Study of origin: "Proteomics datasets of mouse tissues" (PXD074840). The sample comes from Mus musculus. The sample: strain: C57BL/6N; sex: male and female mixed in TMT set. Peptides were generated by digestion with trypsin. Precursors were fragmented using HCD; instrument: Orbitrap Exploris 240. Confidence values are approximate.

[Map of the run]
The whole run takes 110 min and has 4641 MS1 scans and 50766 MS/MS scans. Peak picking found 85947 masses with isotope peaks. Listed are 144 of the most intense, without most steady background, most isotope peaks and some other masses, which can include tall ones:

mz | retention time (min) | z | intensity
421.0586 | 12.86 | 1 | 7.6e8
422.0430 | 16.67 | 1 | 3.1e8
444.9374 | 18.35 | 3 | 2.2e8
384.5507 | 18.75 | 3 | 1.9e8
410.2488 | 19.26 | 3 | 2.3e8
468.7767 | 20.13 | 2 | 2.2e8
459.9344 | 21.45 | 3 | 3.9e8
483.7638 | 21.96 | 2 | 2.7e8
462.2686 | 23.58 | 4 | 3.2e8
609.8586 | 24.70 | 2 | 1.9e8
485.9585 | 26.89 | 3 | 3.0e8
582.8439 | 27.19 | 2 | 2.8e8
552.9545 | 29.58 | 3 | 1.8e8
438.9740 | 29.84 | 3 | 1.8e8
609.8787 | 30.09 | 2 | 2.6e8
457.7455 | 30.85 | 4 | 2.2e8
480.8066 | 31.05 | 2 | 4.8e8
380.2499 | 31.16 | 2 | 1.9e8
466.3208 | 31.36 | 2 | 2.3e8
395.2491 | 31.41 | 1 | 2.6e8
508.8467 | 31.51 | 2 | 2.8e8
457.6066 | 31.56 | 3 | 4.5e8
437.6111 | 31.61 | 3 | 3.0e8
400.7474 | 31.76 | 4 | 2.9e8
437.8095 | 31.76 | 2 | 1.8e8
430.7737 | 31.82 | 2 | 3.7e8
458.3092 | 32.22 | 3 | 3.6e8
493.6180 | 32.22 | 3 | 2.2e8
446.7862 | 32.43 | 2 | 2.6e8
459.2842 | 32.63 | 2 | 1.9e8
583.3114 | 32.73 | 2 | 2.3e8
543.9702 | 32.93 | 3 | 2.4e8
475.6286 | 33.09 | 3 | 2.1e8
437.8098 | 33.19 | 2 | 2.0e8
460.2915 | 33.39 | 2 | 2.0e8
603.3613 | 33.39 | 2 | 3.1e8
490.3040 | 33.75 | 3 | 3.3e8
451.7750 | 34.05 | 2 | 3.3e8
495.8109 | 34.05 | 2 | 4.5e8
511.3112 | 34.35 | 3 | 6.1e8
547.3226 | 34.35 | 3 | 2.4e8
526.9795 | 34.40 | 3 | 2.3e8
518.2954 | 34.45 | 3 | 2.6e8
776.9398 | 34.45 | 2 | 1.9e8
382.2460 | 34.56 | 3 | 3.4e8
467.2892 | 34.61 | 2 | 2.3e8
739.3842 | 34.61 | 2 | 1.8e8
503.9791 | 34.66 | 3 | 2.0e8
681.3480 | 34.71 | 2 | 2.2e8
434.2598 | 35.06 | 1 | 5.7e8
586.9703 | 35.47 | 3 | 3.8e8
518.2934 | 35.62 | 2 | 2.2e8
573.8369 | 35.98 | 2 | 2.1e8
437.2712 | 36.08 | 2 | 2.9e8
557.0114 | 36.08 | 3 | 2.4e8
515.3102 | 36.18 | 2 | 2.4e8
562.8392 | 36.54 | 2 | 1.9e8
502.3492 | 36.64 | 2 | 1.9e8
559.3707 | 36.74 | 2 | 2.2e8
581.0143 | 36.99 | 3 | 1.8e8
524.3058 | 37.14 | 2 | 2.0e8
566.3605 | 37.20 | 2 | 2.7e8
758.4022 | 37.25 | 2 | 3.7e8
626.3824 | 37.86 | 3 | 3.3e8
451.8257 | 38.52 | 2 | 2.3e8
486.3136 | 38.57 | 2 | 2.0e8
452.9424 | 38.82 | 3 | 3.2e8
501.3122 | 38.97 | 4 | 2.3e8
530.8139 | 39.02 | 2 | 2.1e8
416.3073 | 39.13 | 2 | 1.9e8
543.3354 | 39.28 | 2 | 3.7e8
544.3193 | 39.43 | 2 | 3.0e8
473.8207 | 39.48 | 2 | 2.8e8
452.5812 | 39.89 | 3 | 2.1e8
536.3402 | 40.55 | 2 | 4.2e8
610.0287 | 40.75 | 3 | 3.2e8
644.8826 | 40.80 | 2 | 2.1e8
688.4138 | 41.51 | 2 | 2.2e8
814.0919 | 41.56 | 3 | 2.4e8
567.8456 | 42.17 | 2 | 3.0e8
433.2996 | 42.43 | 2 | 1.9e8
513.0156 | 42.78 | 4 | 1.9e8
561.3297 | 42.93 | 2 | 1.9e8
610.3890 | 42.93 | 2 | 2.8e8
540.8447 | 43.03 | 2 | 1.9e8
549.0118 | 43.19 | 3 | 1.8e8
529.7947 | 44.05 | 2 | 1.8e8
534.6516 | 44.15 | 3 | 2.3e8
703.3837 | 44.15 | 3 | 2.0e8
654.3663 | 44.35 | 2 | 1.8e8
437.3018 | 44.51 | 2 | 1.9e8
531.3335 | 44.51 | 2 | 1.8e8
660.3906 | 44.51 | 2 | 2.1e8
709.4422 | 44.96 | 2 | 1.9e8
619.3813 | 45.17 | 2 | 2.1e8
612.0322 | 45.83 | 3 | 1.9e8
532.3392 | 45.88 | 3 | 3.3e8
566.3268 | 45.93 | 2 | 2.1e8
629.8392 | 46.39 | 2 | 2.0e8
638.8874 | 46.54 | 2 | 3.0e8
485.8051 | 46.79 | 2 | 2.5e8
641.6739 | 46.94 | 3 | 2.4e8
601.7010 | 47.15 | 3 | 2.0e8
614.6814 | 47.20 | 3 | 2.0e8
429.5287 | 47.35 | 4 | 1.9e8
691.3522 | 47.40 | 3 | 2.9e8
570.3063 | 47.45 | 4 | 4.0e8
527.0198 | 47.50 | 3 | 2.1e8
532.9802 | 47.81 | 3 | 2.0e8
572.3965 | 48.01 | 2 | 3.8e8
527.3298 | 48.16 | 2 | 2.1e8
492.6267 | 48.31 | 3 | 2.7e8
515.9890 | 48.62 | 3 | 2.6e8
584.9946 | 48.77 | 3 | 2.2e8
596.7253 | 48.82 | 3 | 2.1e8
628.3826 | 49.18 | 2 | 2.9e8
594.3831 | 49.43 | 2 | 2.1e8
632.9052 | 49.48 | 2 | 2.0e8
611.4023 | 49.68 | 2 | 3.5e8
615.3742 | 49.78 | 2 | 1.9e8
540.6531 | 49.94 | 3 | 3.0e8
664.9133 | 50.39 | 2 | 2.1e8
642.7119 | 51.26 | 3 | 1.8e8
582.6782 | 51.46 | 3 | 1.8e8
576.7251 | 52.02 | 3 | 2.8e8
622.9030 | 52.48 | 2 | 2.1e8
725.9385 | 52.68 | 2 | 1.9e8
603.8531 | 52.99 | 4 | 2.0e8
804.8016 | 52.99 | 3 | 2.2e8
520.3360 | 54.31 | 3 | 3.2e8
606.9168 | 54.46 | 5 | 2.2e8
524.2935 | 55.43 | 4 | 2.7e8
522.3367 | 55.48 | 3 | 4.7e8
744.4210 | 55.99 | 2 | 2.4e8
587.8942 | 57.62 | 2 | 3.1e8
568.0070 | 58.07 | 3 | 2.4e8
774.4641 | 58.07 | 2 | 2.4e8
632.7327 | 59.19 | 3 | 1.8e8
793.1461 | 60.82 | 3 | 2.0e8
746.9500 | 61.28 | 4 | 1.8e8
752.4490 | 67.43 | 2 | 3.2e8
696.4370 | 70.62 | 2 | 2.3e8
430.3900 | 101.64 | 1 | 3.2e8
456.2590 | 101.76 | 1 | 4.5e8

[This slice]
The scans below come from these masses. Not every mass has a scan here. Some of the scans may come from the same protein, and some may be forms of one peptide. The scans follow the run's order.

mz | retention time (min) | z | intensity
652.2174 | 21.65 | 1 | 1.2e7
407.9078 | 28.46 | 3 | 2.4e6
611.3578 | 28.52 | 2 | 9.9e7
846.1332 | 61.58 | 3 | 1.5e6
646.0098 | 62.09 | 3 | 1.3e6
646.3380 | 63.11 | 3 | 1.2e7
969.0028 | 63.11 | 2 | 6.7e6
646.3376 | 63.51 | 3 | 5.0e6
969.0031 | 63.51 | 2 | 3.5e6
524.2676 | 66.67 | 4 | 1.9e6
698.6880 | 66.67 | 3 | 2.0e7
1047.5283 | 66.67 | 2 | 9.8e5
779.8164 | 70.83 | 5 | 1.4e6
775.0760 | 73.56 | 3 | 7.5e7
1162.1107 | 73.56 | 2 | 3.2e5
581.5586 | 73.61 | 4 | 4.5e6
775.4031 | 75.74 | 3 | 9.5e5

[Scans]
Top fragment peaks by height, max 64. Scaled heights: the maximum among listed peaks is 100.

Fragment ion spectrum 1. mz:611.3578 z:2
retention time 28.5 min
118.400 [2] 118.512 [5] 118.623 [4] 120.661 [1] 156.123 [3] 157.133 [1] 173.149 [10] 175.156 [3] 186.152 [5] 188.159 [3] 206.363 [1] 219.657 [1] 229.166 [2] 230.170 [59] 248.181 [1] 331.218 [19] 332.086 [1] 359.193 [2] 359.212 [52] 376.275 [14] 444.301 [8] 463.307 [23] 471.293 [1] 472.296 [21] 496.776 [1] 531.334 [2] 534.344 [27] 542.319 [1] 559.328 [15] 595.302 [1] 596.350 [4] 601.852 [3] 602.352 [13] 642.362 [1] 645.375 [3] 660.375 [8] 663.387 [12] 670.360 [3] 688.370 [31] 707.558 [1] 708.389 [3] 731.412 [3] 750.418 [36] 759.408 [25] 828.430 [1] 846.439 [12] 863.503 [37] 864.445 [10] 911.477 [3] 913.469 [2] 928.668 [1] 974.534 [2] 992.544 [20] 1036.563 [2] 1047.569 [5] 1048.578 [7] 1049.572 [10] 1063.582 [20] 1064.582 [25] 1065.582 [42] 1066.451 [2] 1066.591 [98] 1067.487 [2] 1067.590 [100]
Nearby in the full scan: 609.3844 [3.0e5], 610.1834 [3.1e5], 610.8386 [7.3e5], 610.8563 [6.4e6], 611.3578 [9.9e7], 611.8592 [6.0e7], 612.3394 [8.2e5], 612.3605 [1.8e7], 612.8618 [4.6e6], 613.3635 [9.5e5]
Interpreted peaks: y1 +K(+229.16) at 376.275; y2 +S at 463.307; y3 +A at 534.344; y4 +E at 663.387; y5 +S at 750.418; y6 +L at 863.503; b1 +(+229.16)-E at 359.212; b2 +L at 472.296; b3 +S at 559.328; b4 +E at 688.370; b5 +A at 759.408; b6 +S at 846.439; y4-18 at 645.375; b4-18 at 670.360; b6-18 at 828.430; a1 at 331.218; a2 at 444.301; a3 at 531.334; a4 at 660.375; a5 at 731.412; prec-18^2 at 602.352; intact tag at 230.170
Hits:
  (+229.16)-ELSEASK(+229.16)	secure, 99%
Source protein: Acyl-coenzyme A synthetase ACSM2, mitochondrial (Acsm2, Q8K0L3) (or a close relative)

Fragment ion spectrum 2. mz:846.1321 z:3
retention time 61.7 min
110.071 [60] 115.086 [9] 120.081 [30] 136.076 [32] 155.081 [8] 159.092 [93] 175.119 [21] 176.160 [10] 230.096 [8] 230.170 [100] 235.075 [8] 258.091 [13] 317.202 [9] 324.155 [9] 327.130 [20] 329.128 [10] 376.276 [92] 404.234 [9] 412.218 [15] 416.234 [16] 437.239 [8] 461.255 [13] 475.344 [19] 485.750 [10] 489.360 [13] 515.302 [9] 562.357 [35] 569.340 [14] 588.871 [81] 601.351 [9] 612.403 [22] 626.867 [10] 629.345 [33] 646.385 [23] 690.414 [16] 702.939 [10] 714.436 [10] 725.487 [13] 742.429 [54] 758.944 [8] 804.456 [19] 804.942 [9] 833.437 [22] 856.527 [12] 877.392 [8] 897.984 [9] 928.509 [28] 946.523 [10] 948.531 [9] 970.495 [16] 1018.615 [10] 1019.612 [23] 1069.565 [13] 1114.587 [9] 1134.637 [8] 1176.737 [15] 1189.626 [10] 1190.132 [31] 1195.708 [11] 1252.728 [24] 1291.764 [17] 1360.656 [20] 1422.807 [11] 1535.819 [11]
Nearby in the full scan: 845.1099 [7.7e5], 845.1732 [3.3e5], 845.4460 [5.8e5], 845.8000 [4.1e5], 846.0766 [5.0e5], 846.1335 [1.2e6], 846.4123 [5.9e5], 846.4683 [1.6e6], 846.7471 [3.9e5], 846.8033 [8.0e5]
Interpreted peaks: y1 +K(+229.16) at 376.276; y2 +I at 489.360; y7 at 1176.737; y7^2 at 588.871; y8 +N(+0.98) at 1291.764; y8^2 at 646.385; y9 +M at 1422.807; y10^2 +W at 804.942; y11^2 +W at 897.984; b1 +(+229.16)-S at 317.202; b2 +S at 404.234; b3 +G at 461.255; b5 +PA at 629.345; b6 +L at 742.429; b7 +W at 928.509; b8 +W at 1114.587; b10 +MN(+0.98) at 1360.656; a5 at 601.351; a6 at 714.436; int. GP at 155.081; immonium W at 159.092; intact tag at 230.170
Hits:
  (+229.16)-SSGPALWWMN(+0.98)GSGK(+229.16)EIK(+229.16)	secure, 99%
Source protein: Acyl-coenzyme A synthetase ACSM2, mitochondrial (Acsm2, Q8K0L3)

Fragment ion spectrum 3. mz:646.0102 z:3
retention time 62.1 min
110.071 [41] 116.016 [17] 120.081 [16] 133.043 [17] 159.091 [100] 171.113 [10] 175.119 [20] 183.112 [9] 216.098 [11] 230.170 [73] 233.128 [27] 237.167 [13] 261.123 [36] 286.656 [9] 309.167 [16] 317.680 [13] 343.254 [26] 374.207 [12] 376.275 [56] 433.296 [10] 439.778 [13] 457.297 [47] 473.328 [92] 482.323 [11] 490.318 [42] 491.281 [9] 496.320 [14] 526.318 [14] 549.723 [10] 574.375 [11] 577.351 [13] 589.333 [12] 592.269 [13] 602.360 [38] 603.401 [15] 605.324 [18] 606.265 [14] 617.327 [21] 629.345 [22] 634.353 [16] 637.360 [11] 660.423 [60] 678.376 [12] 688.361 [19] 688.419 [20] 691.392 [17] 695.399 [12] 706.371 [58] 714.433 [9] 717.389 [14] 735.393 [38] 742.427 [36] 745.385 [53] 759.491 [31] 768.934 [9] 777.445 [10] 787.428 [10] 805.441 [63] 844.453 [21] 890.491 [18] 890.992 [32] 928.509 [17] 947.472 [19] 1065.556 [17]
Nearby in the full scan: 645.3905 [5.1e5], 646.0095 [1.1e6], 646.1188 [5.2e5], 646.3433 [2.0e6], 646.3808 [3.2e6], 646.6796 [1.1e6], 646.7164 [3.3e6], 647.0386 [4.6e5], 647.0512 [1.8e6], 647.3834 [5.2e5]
Relative to scan 2, the neutral mass is about 600.37 Da lighter. Recurring here: that scan's b5, b6, b7 and y1. Moved by the same mass: scan 2's y8 to 691.392 (y5 here).
Interpreted peaks: y1 +K(+229.16) at 376.275; y2 +G at 433.296; y4 +GS at 577.351; y5 +N at 691.392; b5 at 629.345; b6 +L at 742.427; b7 +W at 928.509; a6 at 714.433; immonium W at 159.091; intact tag at 230.170
Hits:
  (+229.16)-SSGPALWWMNGSGK(+229.16)	secure, 98%
Source protein: Acyl-coenzyme A synthetase ACSM2, mitochondrial (Acsm2, Q8K0L3)
Another precursor seems to contribute: (+229.16)-NFNTVPYIVGINK(+229.16) [z=3] - y2 at 490.318; b2 at 491.281; y3 at 603.401; b3 at 605.324; y4 at 660.423; b4 at 706.371; y5 at 759.491; b5 at 805.441; b7 at 1065.556

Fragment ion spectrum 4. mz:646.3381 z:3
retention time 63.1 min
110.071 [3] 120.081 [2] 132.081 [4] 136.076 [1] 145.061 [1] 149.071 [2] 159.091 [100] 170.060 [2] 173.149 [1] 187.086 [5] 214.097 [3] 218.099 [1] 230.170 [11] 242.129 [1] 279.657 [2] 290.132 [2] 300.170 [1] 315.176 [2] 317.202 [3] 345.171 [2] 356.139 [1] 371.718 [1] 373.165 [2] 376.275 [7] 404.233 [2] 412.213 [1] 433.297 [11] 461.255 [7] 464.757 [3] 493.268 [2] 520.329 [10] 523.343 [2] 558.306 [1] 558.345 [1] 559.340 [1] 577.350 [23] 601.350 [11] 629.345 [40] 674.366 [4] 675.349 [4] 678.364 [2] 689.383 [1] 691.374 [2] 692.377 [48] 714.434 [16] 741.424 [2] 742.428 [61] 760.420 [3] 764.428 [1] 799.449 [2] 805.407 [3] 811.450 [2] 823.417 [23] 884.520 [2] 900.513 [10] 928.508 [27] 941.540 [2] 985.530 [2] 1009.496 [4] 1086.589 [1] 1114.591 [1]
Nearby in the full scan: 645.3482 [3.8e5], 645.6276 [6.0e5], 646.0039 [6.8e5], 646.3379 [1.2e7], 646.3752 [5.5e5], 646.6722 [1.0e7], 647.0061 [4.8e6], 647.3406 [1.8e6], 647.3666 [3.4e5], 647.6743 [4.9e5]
Compared with scan 3, the neutral mass is about 0.98 Da heavier. Shared peaks include that scan's b5, b6, b7, y1, y2 and y4. Shifted by that mass: scan 3's y5 to 692.377.
Interpreted peaks: y1 +K(+229.16) at 376.275; y2 +G at 433.297; y3 +S at 520.329; y4 +G at 577.350; y5 +N(+0.98) at 692.377; y6 +M at 823.417; y6^2 at 412.213; y7 +W at 1009.496; b1 +(+229.16)-S at 317.202; b2 +S at 404.233; b3 +G at 461.255; b4 +P at 558.306; b5 +A at 629.345; b6 +L at 742.428; b7 +W at 928.508; b8 +W at 1114.591; y4-18 at 559.340; y5-18 at 674.366; y5-17 at 675.349; y6-18 at 805.407; a5 at 601.350; a6 at 714.434; a7 at 900.513; a8 at 1086.589; int. SG at 145.061; int. LW at 300.170; int. WW-28 at 345.171; int. WW at 373.165; immonium W at 159.091; intact tag at 230.170
Hits:
  (+229.16)-SSGPALWWMN(+0.98)GSGK(+229.16)	secure, 99%
Source protein: Acyl-coenzyme A synthetase ACSM2, mitochondrial (Acsm2, Q8K0L3)

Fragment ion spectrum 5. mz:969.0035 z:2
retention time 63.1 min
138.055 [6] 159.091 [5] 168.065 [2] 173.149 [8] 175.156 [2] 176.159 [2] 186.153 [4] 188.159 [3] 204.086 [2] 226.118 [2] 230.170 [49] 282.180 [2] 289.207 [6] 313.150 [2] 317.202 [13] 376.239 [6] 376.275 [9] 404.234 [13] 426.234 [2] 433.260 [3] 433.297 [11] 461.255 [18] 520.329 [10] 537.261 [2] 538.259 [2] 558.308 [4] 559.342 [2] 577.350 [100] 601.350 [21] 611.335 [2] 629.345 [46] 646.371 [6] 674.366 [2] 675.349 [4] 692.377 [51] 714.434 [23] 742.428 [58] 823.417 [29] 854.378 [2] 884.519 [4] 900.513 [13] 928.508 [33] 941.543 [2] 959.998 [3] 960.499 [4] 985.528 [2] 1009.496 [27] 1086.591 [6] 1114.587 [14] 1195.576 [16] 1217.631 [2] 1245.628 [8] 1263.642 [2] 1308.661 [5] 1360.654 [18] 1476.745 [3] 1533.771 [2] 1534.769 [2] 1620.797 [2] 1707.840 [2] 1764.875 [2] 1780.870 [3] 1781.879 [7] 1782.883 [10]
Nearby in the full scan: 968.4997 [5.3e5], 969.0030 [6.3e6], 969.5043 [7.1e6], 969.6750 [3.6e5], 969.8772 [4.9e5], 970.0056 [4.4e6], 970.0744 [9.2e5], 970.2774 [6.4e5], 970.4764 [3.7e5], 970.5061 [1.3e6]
The same neutral mass as scan 4, in a different charge state and at about the same time. Shared peaks include that scan's b8, y1, y2, y3, y4, y5, y6 and y7.
Interpreted peaks: y1 +K(+229.16) at 376.275; y2 +G at 433.297; y3 +S at 520.329; y4 +G at 577.350; y5 +N(+0.98) at 692.377; y6 +M at 823.417; y7 +W at 1009.496; y8 +W at 1195.576; y9 +L at 1308.661; y11 +PA at 1476.745; y12 +G at 1533.771; y13 +S at 1620.797; b1 +(+229.16)-S at 317.202; b2 +S at 404.234; b3 +G at 461.255; b4 +P at 558.308; b5 +A at 629.345; b6 +L at 742.428; b7 +W at 928.508; b8 +W at 1114.587; b9 +M at 1245.628; b10 +N(+0.98) at 1360.654; y4-18 at 559.342; y5-18 at 674.366; y5-17 at 675.349; b5-18 at 611.335; a1 at 289.207; a2 at 376.239; a3 at 433.260; a5 at 601.350; a6 at 714.434; a7 at 900.513; a8 at 1086.591; a9 at 1217.631; prec-18^2 at 959.998; int. GPA at 226.118; int. PAL at 282.180; int. SGPA at 313.150; immonium W at 159.091; intact tag at 230.170; prec-18^2 iso1 at 960.499; y12 iso1 at 1534.769
Hits:
  (+229.16)-SSGPALWWMN(+0.98)GSGK(+229.16)	secure, 99%
Source protein: Acyl-coenzyme A synthetase ACSM2, mitochondrial (Acsm2, Q8K0L3)

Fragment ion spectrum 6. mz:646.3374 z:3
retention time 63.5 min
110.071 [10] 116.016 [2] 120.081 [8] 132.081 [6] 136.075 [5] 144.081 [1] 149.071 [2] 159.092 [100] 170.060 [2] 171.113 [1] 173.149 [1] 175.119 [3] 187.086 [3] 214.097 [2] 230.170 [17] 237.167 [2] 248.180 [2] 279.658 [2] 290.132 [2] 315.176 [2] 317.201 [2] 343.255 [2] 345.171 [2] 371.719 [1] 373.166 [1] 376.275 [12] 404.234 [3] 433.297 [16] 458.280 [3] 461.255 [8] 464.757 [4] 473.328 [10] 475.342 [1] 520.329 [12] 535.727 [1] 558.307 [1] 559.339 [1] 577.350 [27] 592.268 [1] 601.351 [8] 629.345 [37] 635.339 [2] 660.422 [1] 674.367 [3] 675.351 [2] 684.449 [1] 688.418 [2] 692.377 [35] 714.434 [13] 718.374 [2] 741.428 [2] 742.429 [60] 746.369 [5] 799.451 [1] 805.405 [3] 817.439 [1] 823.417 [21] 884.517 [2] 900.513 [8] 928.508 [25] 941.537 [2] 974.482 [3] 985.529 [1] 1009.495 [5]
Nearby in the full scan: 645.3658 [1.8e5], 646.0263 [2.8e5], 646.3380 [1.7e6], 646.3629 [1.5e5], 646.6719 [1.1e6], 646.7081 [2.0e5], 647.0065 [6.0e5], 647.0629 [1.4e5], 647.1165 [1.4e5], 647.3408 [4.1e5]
Same neutral mass as scan 5, at another charge and at about the same time. The peaks in common include that scan's b7, y1, y2, y3, y4, y5, y6 and y7.
Interpreted peaks: y1 +K(+229.16) at 376.275; y2 +G at 433.297; y3 +S at 520.329; y4 +G at 577.350; y5 +N(+0.98) at 692.377; y6 +M at 823.417; y7 +W at 1009.495; b1 +(+229.16)-S at 317.201; b2 +S at 404.234; b3 +G at 461.255; b4 +P at 558.307; b5 +A at 629.345; b6 +L at 742.429; b7 +W at 928.508; y4-18 at 559.339; y5-18 at 674.367; y5-17 at 675.351; y6-18 at 805.405; a5 at 601.351; a6 at 714.434; a7 at 900.513; int. WW-28 at 345.171; int. WW at 373.166; immonium W at 159.092; intact tag at 230.170
Hits:
  (+229.16)-SSGPALWWMN(+0.98)GSGK(+229.16)	secure, 99%
Source protein: Acyl-coenzyme A synthetase ACSM2, mitochondrial (Acsm2, Q8K0L3)

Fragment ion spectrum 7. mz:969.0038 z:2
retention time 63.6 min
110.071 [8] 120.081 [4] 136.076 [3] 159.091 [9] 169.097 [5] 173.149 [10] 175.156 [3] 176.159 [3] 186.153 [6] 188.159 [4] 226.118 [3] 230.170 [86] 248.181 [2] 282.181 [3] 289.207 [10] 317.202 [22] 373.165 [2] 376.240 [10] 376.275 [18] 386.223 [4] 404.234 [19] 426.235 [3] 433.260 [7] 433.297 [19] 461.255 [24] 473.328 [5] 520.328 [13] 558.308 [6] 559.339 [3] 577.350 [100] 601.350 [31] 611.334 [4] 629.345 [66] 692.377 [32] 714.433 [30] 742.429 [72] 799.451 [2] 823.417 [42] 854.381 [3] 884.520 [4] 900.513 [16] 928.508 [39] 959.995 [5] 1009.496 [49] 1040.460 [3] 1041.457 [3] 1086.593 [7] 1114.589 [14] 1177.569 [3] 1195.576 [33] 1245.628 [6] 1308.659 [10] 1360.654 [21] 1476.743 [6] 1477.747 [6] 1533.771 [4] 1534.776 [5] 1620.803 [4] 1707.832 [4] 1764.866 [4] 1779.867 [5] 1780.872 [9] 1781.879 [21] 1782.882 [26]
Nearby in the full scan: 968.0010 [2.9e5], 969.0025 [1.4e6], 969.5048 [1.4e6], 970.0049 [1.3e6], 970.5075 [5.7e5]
The same neutral mass as scan 4, in a different charge state. Recurring here: that scan's b8, y1, y2, y3, y4, y5, y6 and y7.
Interpreted peaks: y1 +K(+229.16) at 376.275; y2 +G at 433.297; y3 +S at 520.328; y4 +G at 577.350; y5 +N(+0.98) at 692.377; y6 +M at 823.417; y7 +W at 1009.496; y8 +W at 1195.576; y9 +L at 1308.659; y11 +PA at 1476.743; y12 +G at 1533.771; y13 +S at 1620.803; b1 +(+229.16)-S at 317.202; b2 +S at 404.234; b3 +G at 461.255; b4 +P at 558.308; b5 +A at 629.345; b6 +L at 742.429; b7 +W at 928.508; b8 +W at 1114.589; b9 +M at 1245.628; b10 +N(+0.98) at 1360.654; y4-18 at 559.339; y8-18 at 1177.569; b2-18 at 386.223; b5-18 at 611.334; a1 at 289.207; a2 at 376.240; a3 at 433.260; a5 at 601.350; a6 at 714.433; a7 at 900.513; a8 at 1086.593; prec-18^2 at 959.995; int. PA at 169.097; int. GPA at 226.118; int. PAL at 282.181; int. WW at 373.165; immonium W at 159.091; intact tag at 230.170; y11 iso1 at 1477.747; y12 iso1 at 1534.776
Hits:
  (+229.16)-SSGPALWWMN(+0.98)GSGK(+229.16)	secure, 99%
Source protein: Acyl-coenzyme A synthetase ACSM2, mitochondrial (Acsm2, Q8K0L3)

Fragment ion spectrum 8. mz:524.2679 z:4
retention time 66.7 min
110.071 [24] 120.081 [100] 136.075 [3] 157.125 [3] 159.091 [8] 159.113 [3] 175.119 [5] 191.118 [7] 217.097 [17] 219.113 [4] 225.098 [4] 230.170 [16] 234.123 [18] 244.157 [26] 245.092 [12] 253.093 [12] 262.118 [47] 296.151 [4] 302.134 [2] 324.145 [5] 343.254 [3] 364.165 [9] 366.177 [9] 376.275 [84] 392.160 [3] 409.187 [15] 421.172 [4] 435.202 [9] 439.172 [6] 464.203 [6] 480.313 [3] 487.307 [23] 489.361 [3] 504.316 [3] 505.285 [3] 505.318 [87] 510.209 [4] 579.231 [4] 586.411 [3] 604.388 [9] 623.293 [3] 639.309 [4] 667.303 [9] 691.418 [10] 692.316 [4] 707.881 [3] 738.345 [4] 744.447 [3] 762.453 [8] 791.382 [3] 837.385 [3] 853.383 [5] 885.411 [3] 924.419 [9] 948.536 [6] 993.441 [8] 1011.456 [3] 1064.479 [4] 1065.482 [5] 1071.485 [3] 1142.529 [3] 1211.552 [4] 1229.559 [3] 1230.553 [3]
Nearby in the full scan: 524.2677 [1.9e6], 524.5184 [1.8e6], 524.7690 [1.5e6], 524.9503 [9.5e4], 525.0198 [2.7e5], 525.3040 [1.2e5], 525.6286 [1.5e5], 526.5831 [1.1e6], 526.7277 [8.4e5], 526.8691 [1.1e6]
Interpreted peaks: y1 +K(+229.16) at 376.275; y2 +E at 505.318; y3 +V at 604.388; y4 +S at 691.418; y5 +A at 762.453; y6 +W at 948.536; b2 +FN at 262.118; b3 +F at 409.187; y2-18 at 487.307; y2-18^2 at 244.157; y5-18 at 744.447; b2-17 at 245.092; b3-17 at 392.160; a2 at 234.123; int. FA-28 at 191.118; int. FA at 219.113; int. DH-28 at 225.098; int. DH at 253.093; int. HW-28 at 296.151; int. SDV at 302.134; int. HW at 324.145; int. IDH at 366.177; int. FASD at 421.172; int. DHW at 439.172; int. DHWA at 510.209; immonium H at 110.071; immonium F at 120.081; immonium W at 159.091; intact tag at 230.170
Hits:
  FNFASDVIDHWASVEK(+229.16)	secure, 99%
Source protein: Acyl-coenzyme A synthetase ACSM2, mitochondrial (Acsm2, Q8K0L3)

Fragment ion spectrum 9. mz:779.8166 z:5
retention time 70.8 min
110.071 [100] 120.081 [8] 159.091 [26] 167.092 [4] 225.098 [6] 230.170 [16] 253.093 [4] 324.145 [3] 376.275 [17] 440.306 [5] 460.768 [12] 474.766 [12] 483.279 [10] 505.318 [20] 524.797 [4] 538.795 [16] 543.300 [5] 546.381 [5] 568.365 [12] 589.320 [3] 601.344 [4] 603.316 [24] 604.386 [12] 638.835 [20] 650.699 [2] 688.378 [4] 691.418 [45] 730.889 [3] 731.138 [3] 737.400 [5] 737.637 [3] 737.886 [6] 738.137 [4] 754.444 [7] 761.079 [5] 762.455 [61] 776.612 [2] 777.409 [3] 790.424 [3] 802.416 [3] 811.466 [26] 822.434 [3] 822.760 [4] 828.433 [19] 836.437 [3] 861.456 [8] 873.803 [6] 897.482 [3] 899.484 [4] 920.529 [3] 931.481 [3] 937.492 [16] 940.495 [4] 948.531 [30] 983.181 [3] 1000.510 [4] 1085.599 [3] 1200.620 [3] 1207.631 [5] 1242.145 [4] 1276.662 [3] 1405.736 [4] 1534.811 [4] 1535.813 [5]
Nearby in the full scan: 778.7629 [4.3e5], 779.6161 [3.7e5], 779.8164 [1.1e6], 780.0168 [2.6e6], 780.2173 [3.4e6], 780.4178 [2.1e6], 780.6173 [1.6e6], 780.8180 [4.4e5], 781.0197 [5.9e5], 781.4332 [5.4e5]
Against scan 8, the neutral mass is about 1801.00 Da heavier. The peaks in common include that scan's y1, y2, y3, y4 and y5.
Interpreted peaks: y1 +K(+229.16) at 376.275; y2 +E at 505.318; y3 +V at 604.386; y4 +S at 691.418; y5 +A at 762.455; y7 +HW at 1085.599; y7^2 at 543.300; y8 +D at 1200.620; y19^3 at 873.803; y20^3 +A at 897.482; y21^3 +E at 940.495; b2 +(+229.16)-PI at 440.306; b3 +Q at 568.365; b4 +W at 754.444; b5 +G at 811.466; b6 +H at 948.531; b6^2 at 474.766; b7^2 +Q at 538.795; b8^2 +E at 603.316; b9 +A at 1276.662; b9^2 at 638.835; b12^3 +PAK(+229.16) at 601.344; b14^3 +FN at 688.378; b15^3 +F at 737.400; b16^3 +A at 761.079; b18^2 +SD at 1242.145; b18^3 at 828.433; b19^3 +V at 861.456; b21^2 +ID at 1405.736; b21^3 at 937.492; b22^3 +H at 983.181; a6 at 920.529; int. DH-28 at 225.098; int. DH at 253.093; int. HW at 324.145; immonium H at 110.071; immonium F at 120.081; immonium W at 159.091; intact tag at 230.170
Hits:
  (+229.16)-PIQWGHQEAPAK(+229.16)FNFASDVIDHWASVEK(+229.16)	secure, 99%
Source protein: Acyl-coenzyme A synthetase ACSM2, mitochondrial (Acsm2, Q8K0L3)

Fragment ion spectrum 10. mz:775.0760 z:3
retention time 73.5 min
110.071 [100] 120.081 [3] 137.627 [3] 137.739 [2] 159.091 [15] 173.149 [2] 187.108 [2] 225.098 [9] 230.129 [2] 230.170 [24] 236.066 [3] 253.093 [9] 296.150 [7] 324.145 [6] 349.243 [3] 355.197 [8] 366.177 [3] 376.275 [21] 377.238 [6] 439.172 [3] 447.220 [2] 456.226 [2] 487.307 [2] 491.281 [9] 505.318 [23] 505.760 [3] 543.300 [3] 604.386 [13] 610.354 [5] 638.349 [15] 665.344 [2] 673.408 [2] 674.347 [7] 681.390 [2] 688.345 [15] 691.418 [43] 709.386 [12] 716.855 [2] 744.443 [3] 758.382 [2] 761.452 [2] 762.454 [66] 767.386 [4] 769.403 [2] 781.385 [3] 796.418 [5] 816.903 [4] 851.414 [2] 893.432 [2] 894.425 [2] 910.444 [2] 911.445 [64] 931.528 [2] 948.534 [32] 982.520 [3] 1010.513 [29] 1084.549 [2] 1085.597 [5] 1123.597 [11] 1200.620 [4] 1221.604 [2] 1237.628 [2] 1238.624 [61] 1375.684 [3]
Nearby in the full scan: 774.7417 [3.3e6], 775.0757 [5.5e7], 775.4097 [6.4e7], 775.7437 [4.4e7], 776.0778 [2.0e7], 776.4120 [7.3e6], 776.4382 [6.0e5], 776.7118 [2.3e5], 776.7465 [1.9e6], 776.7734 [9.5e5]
Compared with scan 8, the neutral mass is about 229.16 Da heavier. Shared peaks include scan 8's y1, y2, y3, y4, y5 and y6. Moved by the same mass: scan 8's b2 to 491.281, b3 to 638.349.
Interpreted peaks: y1 +K(+229.16) at 376.275; y2 +E at 505.318; y3 +V at 604.386; y4 +S at 691.418; y5 +A at 762.454; y6 +W at 948.534; y7 +H at 1085.597; y7^2 at 543.300; y8 +D at 1200.620; b1 +(+229.16)-F at 377.238; b2 +N at 491.281; b3 +F at 638.349; b4 +A at 709.386; b5 +S at 796.418; b6 +D at 911.445; b7 +V at 1010.513; b8 +I at 1123.597; b9 +D at 1238.624; b10 +H at 1375.684; b10^2 at 688.345; b11^2 +W at 781.385; b12^2 +A at 816.903; y2-18 at 487.307; y4-18 at 673.408; y5-18 at 744.443; b6-18 at 893.432; b6-17 at 894.425; b9-17 at 1221.604; b13-18^2 at 851.414; a1 at 349.243; a3 at 610.354; a4 at 681.390; a7 at 982.520; prec-17^3 at 769.403; int. SV at 187.108; int. DH-28 at 225.098; int. DH at 253.093; int. HW-28 at 296.150; int. HW at 324.145; int. IDH at 366.177; int. DHW at 439.172; immonium H at 110.071; immonium F at 120.081; immonium W at 159.091; intact tag at 230.170
Hits:
  (+229.16)-FNFASDVIDHWASVEK(+229.16)	secure, 99%
Source protein: Acyl-coenzyme A synthetase ACSM2, mitochondrial (Acsm2, Q8K0L3)

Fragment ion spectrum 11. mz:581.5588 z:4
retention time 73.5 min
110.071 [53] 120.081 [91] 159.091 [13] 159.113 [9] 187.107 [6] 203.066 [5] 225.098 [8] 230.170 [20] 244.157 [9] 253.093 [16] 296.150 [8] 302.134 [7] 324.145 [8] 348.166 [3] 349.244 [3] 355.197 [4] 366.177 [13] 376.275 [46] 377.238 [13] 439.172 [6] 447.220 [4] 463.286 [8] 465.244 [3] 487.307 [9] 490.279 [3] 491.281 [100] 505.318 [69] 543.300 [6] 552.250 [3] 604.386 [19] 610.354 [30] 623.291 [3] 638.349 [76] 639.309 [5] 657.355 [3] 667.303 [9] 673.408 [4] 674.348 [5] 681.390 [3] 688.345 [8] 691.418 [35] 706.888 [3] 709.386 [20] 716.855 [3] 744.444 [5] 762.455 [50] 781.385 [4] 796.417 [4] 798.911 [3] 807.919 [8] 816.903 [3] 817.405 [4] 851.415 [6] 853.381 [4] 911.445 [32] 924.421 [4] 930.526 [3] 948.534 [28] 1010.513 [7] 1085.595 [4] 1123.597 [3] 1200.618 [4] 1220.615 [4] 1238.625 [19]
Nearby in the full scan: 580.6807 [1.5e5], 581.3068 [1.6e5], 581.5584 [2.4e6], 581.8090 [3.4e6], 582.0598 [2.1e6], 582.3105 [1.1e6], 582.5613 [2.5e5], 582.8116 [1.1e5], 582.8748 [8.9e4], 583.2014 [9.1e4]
The same neutral mass as scan 10, in a different charge state and at about the same time. Shared peaks include scan 10's y2, y3, y4, y5, y6, y7, y7^2 and y8.
Interpreted peaks: y1 +K(+229.16) at 376.275; y2 +E at 505.318; y3 +V at 604.386; y4 +S at 691.418; y5 +A at 762.455; y6 +W at 948.534; y7 +H at 1085.595; y7^2 at 543.300; y8 +D at 1200.618; y9^2 +I at 657.355; y10^2 +V at 706.888; y12^2 +SD at 807.919; b1 +(+229.16)-F at 377.238; b2 +N at 491.281; b3 +F at 638.349; b4 +A at 709.386; b5 +S at 796.417; b6 +D at 911.445; b7 +V at 1010.513; b8 +I at 1123.597; b9 +D at 1238.625; b10^2 +H at 688.345; b11^2 +W at 781.385; b12^2 +A at 816.903; y2-18 at 487.307; y2-18^2 at 244.157; y4-18 at 673.408; y5-18 at 744.444; y6-18 at 930.526; y12-18^2 at 798.911; b9-18 at 1220.615; b13-18^2 at 851.415; a1 at 349.244; a2 at 463.286; a3 at 610.354; a4 at 681.390; int. SV-28 at 159.113; int. SV at 187.107; int. SD at 203.066; int. DH-28 at 225.098; int. DH at 253.093; int. HW-28 at 296.150; int. SDV at 302.134; int. HW at 324.145; int. IDH at 366.177; int. DHW at 439.172; int. VIDH at 465.244; immonium H at 110.071; immonium F at 120.081; immonium W at 159.091; intact tag at 230.170; b12^2 iso1 at 817.405
Hits:
  (+229.16)-FNFASDVIDHWASVEK(+229.16)	secure, 99%
Source protein: Acyl-coenzyme A synthetase ACSM2, mitochondrial (Acsm2, Q8K0L3)

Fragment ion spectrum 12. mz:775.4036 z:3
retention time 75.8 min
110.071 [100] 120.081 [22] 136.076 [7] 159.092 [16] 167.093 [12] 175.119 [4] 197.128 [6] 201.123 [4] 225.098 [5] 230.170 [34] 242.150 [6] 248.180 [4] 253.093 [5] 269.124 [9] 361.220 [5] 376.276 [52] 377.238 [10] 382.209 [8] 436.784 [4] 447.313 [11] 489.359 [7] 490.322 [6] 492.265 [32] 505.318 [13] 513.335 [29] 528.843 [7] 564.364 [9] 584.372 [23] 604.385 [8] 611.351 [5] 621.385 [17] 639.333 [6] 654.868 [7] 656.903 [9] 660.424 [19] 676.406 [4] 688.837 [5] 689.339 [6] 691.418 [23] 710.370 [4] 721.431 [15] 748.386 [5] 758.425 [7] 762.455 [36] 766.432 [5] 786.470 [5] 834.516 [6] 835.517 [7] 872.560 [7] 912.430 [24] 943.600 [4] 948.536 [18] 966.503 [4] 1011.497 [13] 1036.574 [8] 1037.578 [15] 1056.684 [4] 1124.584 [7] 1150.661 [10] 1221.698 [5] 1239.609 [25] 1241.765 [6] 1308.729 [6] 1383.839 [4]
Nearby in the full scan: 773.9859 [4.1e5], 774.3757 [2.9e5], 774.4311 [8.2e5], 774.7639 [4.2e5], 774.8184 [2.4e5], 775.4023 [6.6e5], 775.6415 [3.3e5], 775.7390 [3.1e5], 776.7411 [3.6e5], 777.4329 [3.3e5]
Relative to scan 10, this peptide measures about 0.98 Da heavier. Shared peaks include scan 10's b1, y1, y2, y3, y4, y5 and y6. Shifted by that mass: scan 10's b2 to 492.265, b3 to 639.333, b4 to 710.370, b6 to 912.430, b7 to 1011.497.
Interpreted peaks: y1 +K(+229.16) at 376.276; y2 +E at 505.318; y3 +V at 604.385; y4 +S at 691.418; y5 +A at 762.455; y6 +W at 948.536; b1 +(+229.16)-F at 377.238; b2 +N(+0.98) at 492.265; b3 +F at 639.333; b4 +A at 710.370; b6 +SD at 912.430; b7 +V at 1011.497; b8 +I at 1124.584; b9 +D at 1239.609; b10^2 +H at 688.837; int. DH-28 at 225.098; int. DH at 253.093; immonium H at 110.071; immonium F at 120.081; immonium W at 159.092; intact tag at 230.170; b10^2 iso1 at 689.339
Hits:
  (+229.16)-FN(+0.98)FASDVIDHWASVEK(+229.16)	secure, 99%
Source protein: Acyl-coenzyme A synthetase ACSM2, mitochondrial (Acsm2, Q8K0L3)

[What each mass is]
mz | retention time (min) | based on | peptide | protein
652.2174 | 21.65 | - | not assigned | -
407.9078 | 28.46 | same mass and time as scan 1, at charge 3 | (+229.16)-ELSEASK(+229.16) | Acsm2 (or a close relative)
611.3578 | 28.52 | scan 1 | (+229.16)-ELSEASK(+229.16) | Acsm2 (or a close relative)
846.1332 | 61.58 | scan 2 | (+229.16)-SSGPALWWMN(+0.98)GSGK(+229.16)EIK(+229.16) | Acsm2
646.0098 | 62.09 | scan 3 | (+229.16)-SSGPALWWMNGSGK(+229.16) | Acsm2
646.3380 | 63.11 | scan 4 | (+229.16)-SSGPALWWMN(+0.98)GSGK(+229.16) | Acsm2
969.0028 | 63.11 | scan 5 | (+229.16)-SSGPALWWMN(+0.98)GSGK(+229.16) | Acsm2
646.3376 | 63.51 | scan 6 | (+229.16)-SSGPALWWMN(+0.98)GSGK(+229.16) | Acsm2
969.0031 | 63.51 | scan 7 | (+229.16)-SSGPALWWMN(+0.98)GSGK(+229.16) | Acsm2
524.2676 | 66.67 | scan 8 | FNFASDVIDHWASVEK(+229.16) | Acsm2
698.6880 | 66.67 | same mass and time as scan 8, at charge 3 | FNFASDVIDHWASVEK(+229.16) | Acsm2
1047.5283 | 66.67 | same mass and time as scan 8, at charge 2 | FNFASDVIDHWASVEK(+229.16) | Acsm2
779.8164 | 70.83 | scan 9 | (+229.16)-PIQWGHQEAPAK(+229.16)FNFASDVIDHWASVEK(+229.16) | Acsm2
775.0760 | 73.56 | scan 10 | (+229.16)-FNFASDVIDHWASVEK(+229.16) | Acsm2
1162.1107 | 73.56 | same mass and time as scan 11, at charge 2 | (+229.16)-FNFASDVIDHWASVEK(+229.16) | Acsm2
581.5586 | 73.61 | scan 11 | (+229.16)-FNFASDVIDHWASVEK(+229.16) | Acsm2
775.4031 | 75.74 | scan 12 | (+229.16)-FN(+0.98)FASDVIDHWASVEK(+229.16) | Acsm2

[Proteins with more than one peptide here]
- Scans 1, 2, 3, 4, 5, 6, 7, 8, 9, 10, 11 and 12: 5 peptides of Acyl-coenzyme A synthetase ACSM2, mitochondrial (Acsm2, Q8K0L3). These scans cover residues 32-59, 64-80 and 85-91 of its 575 residues. 1 of the peptides could also come from a close relative.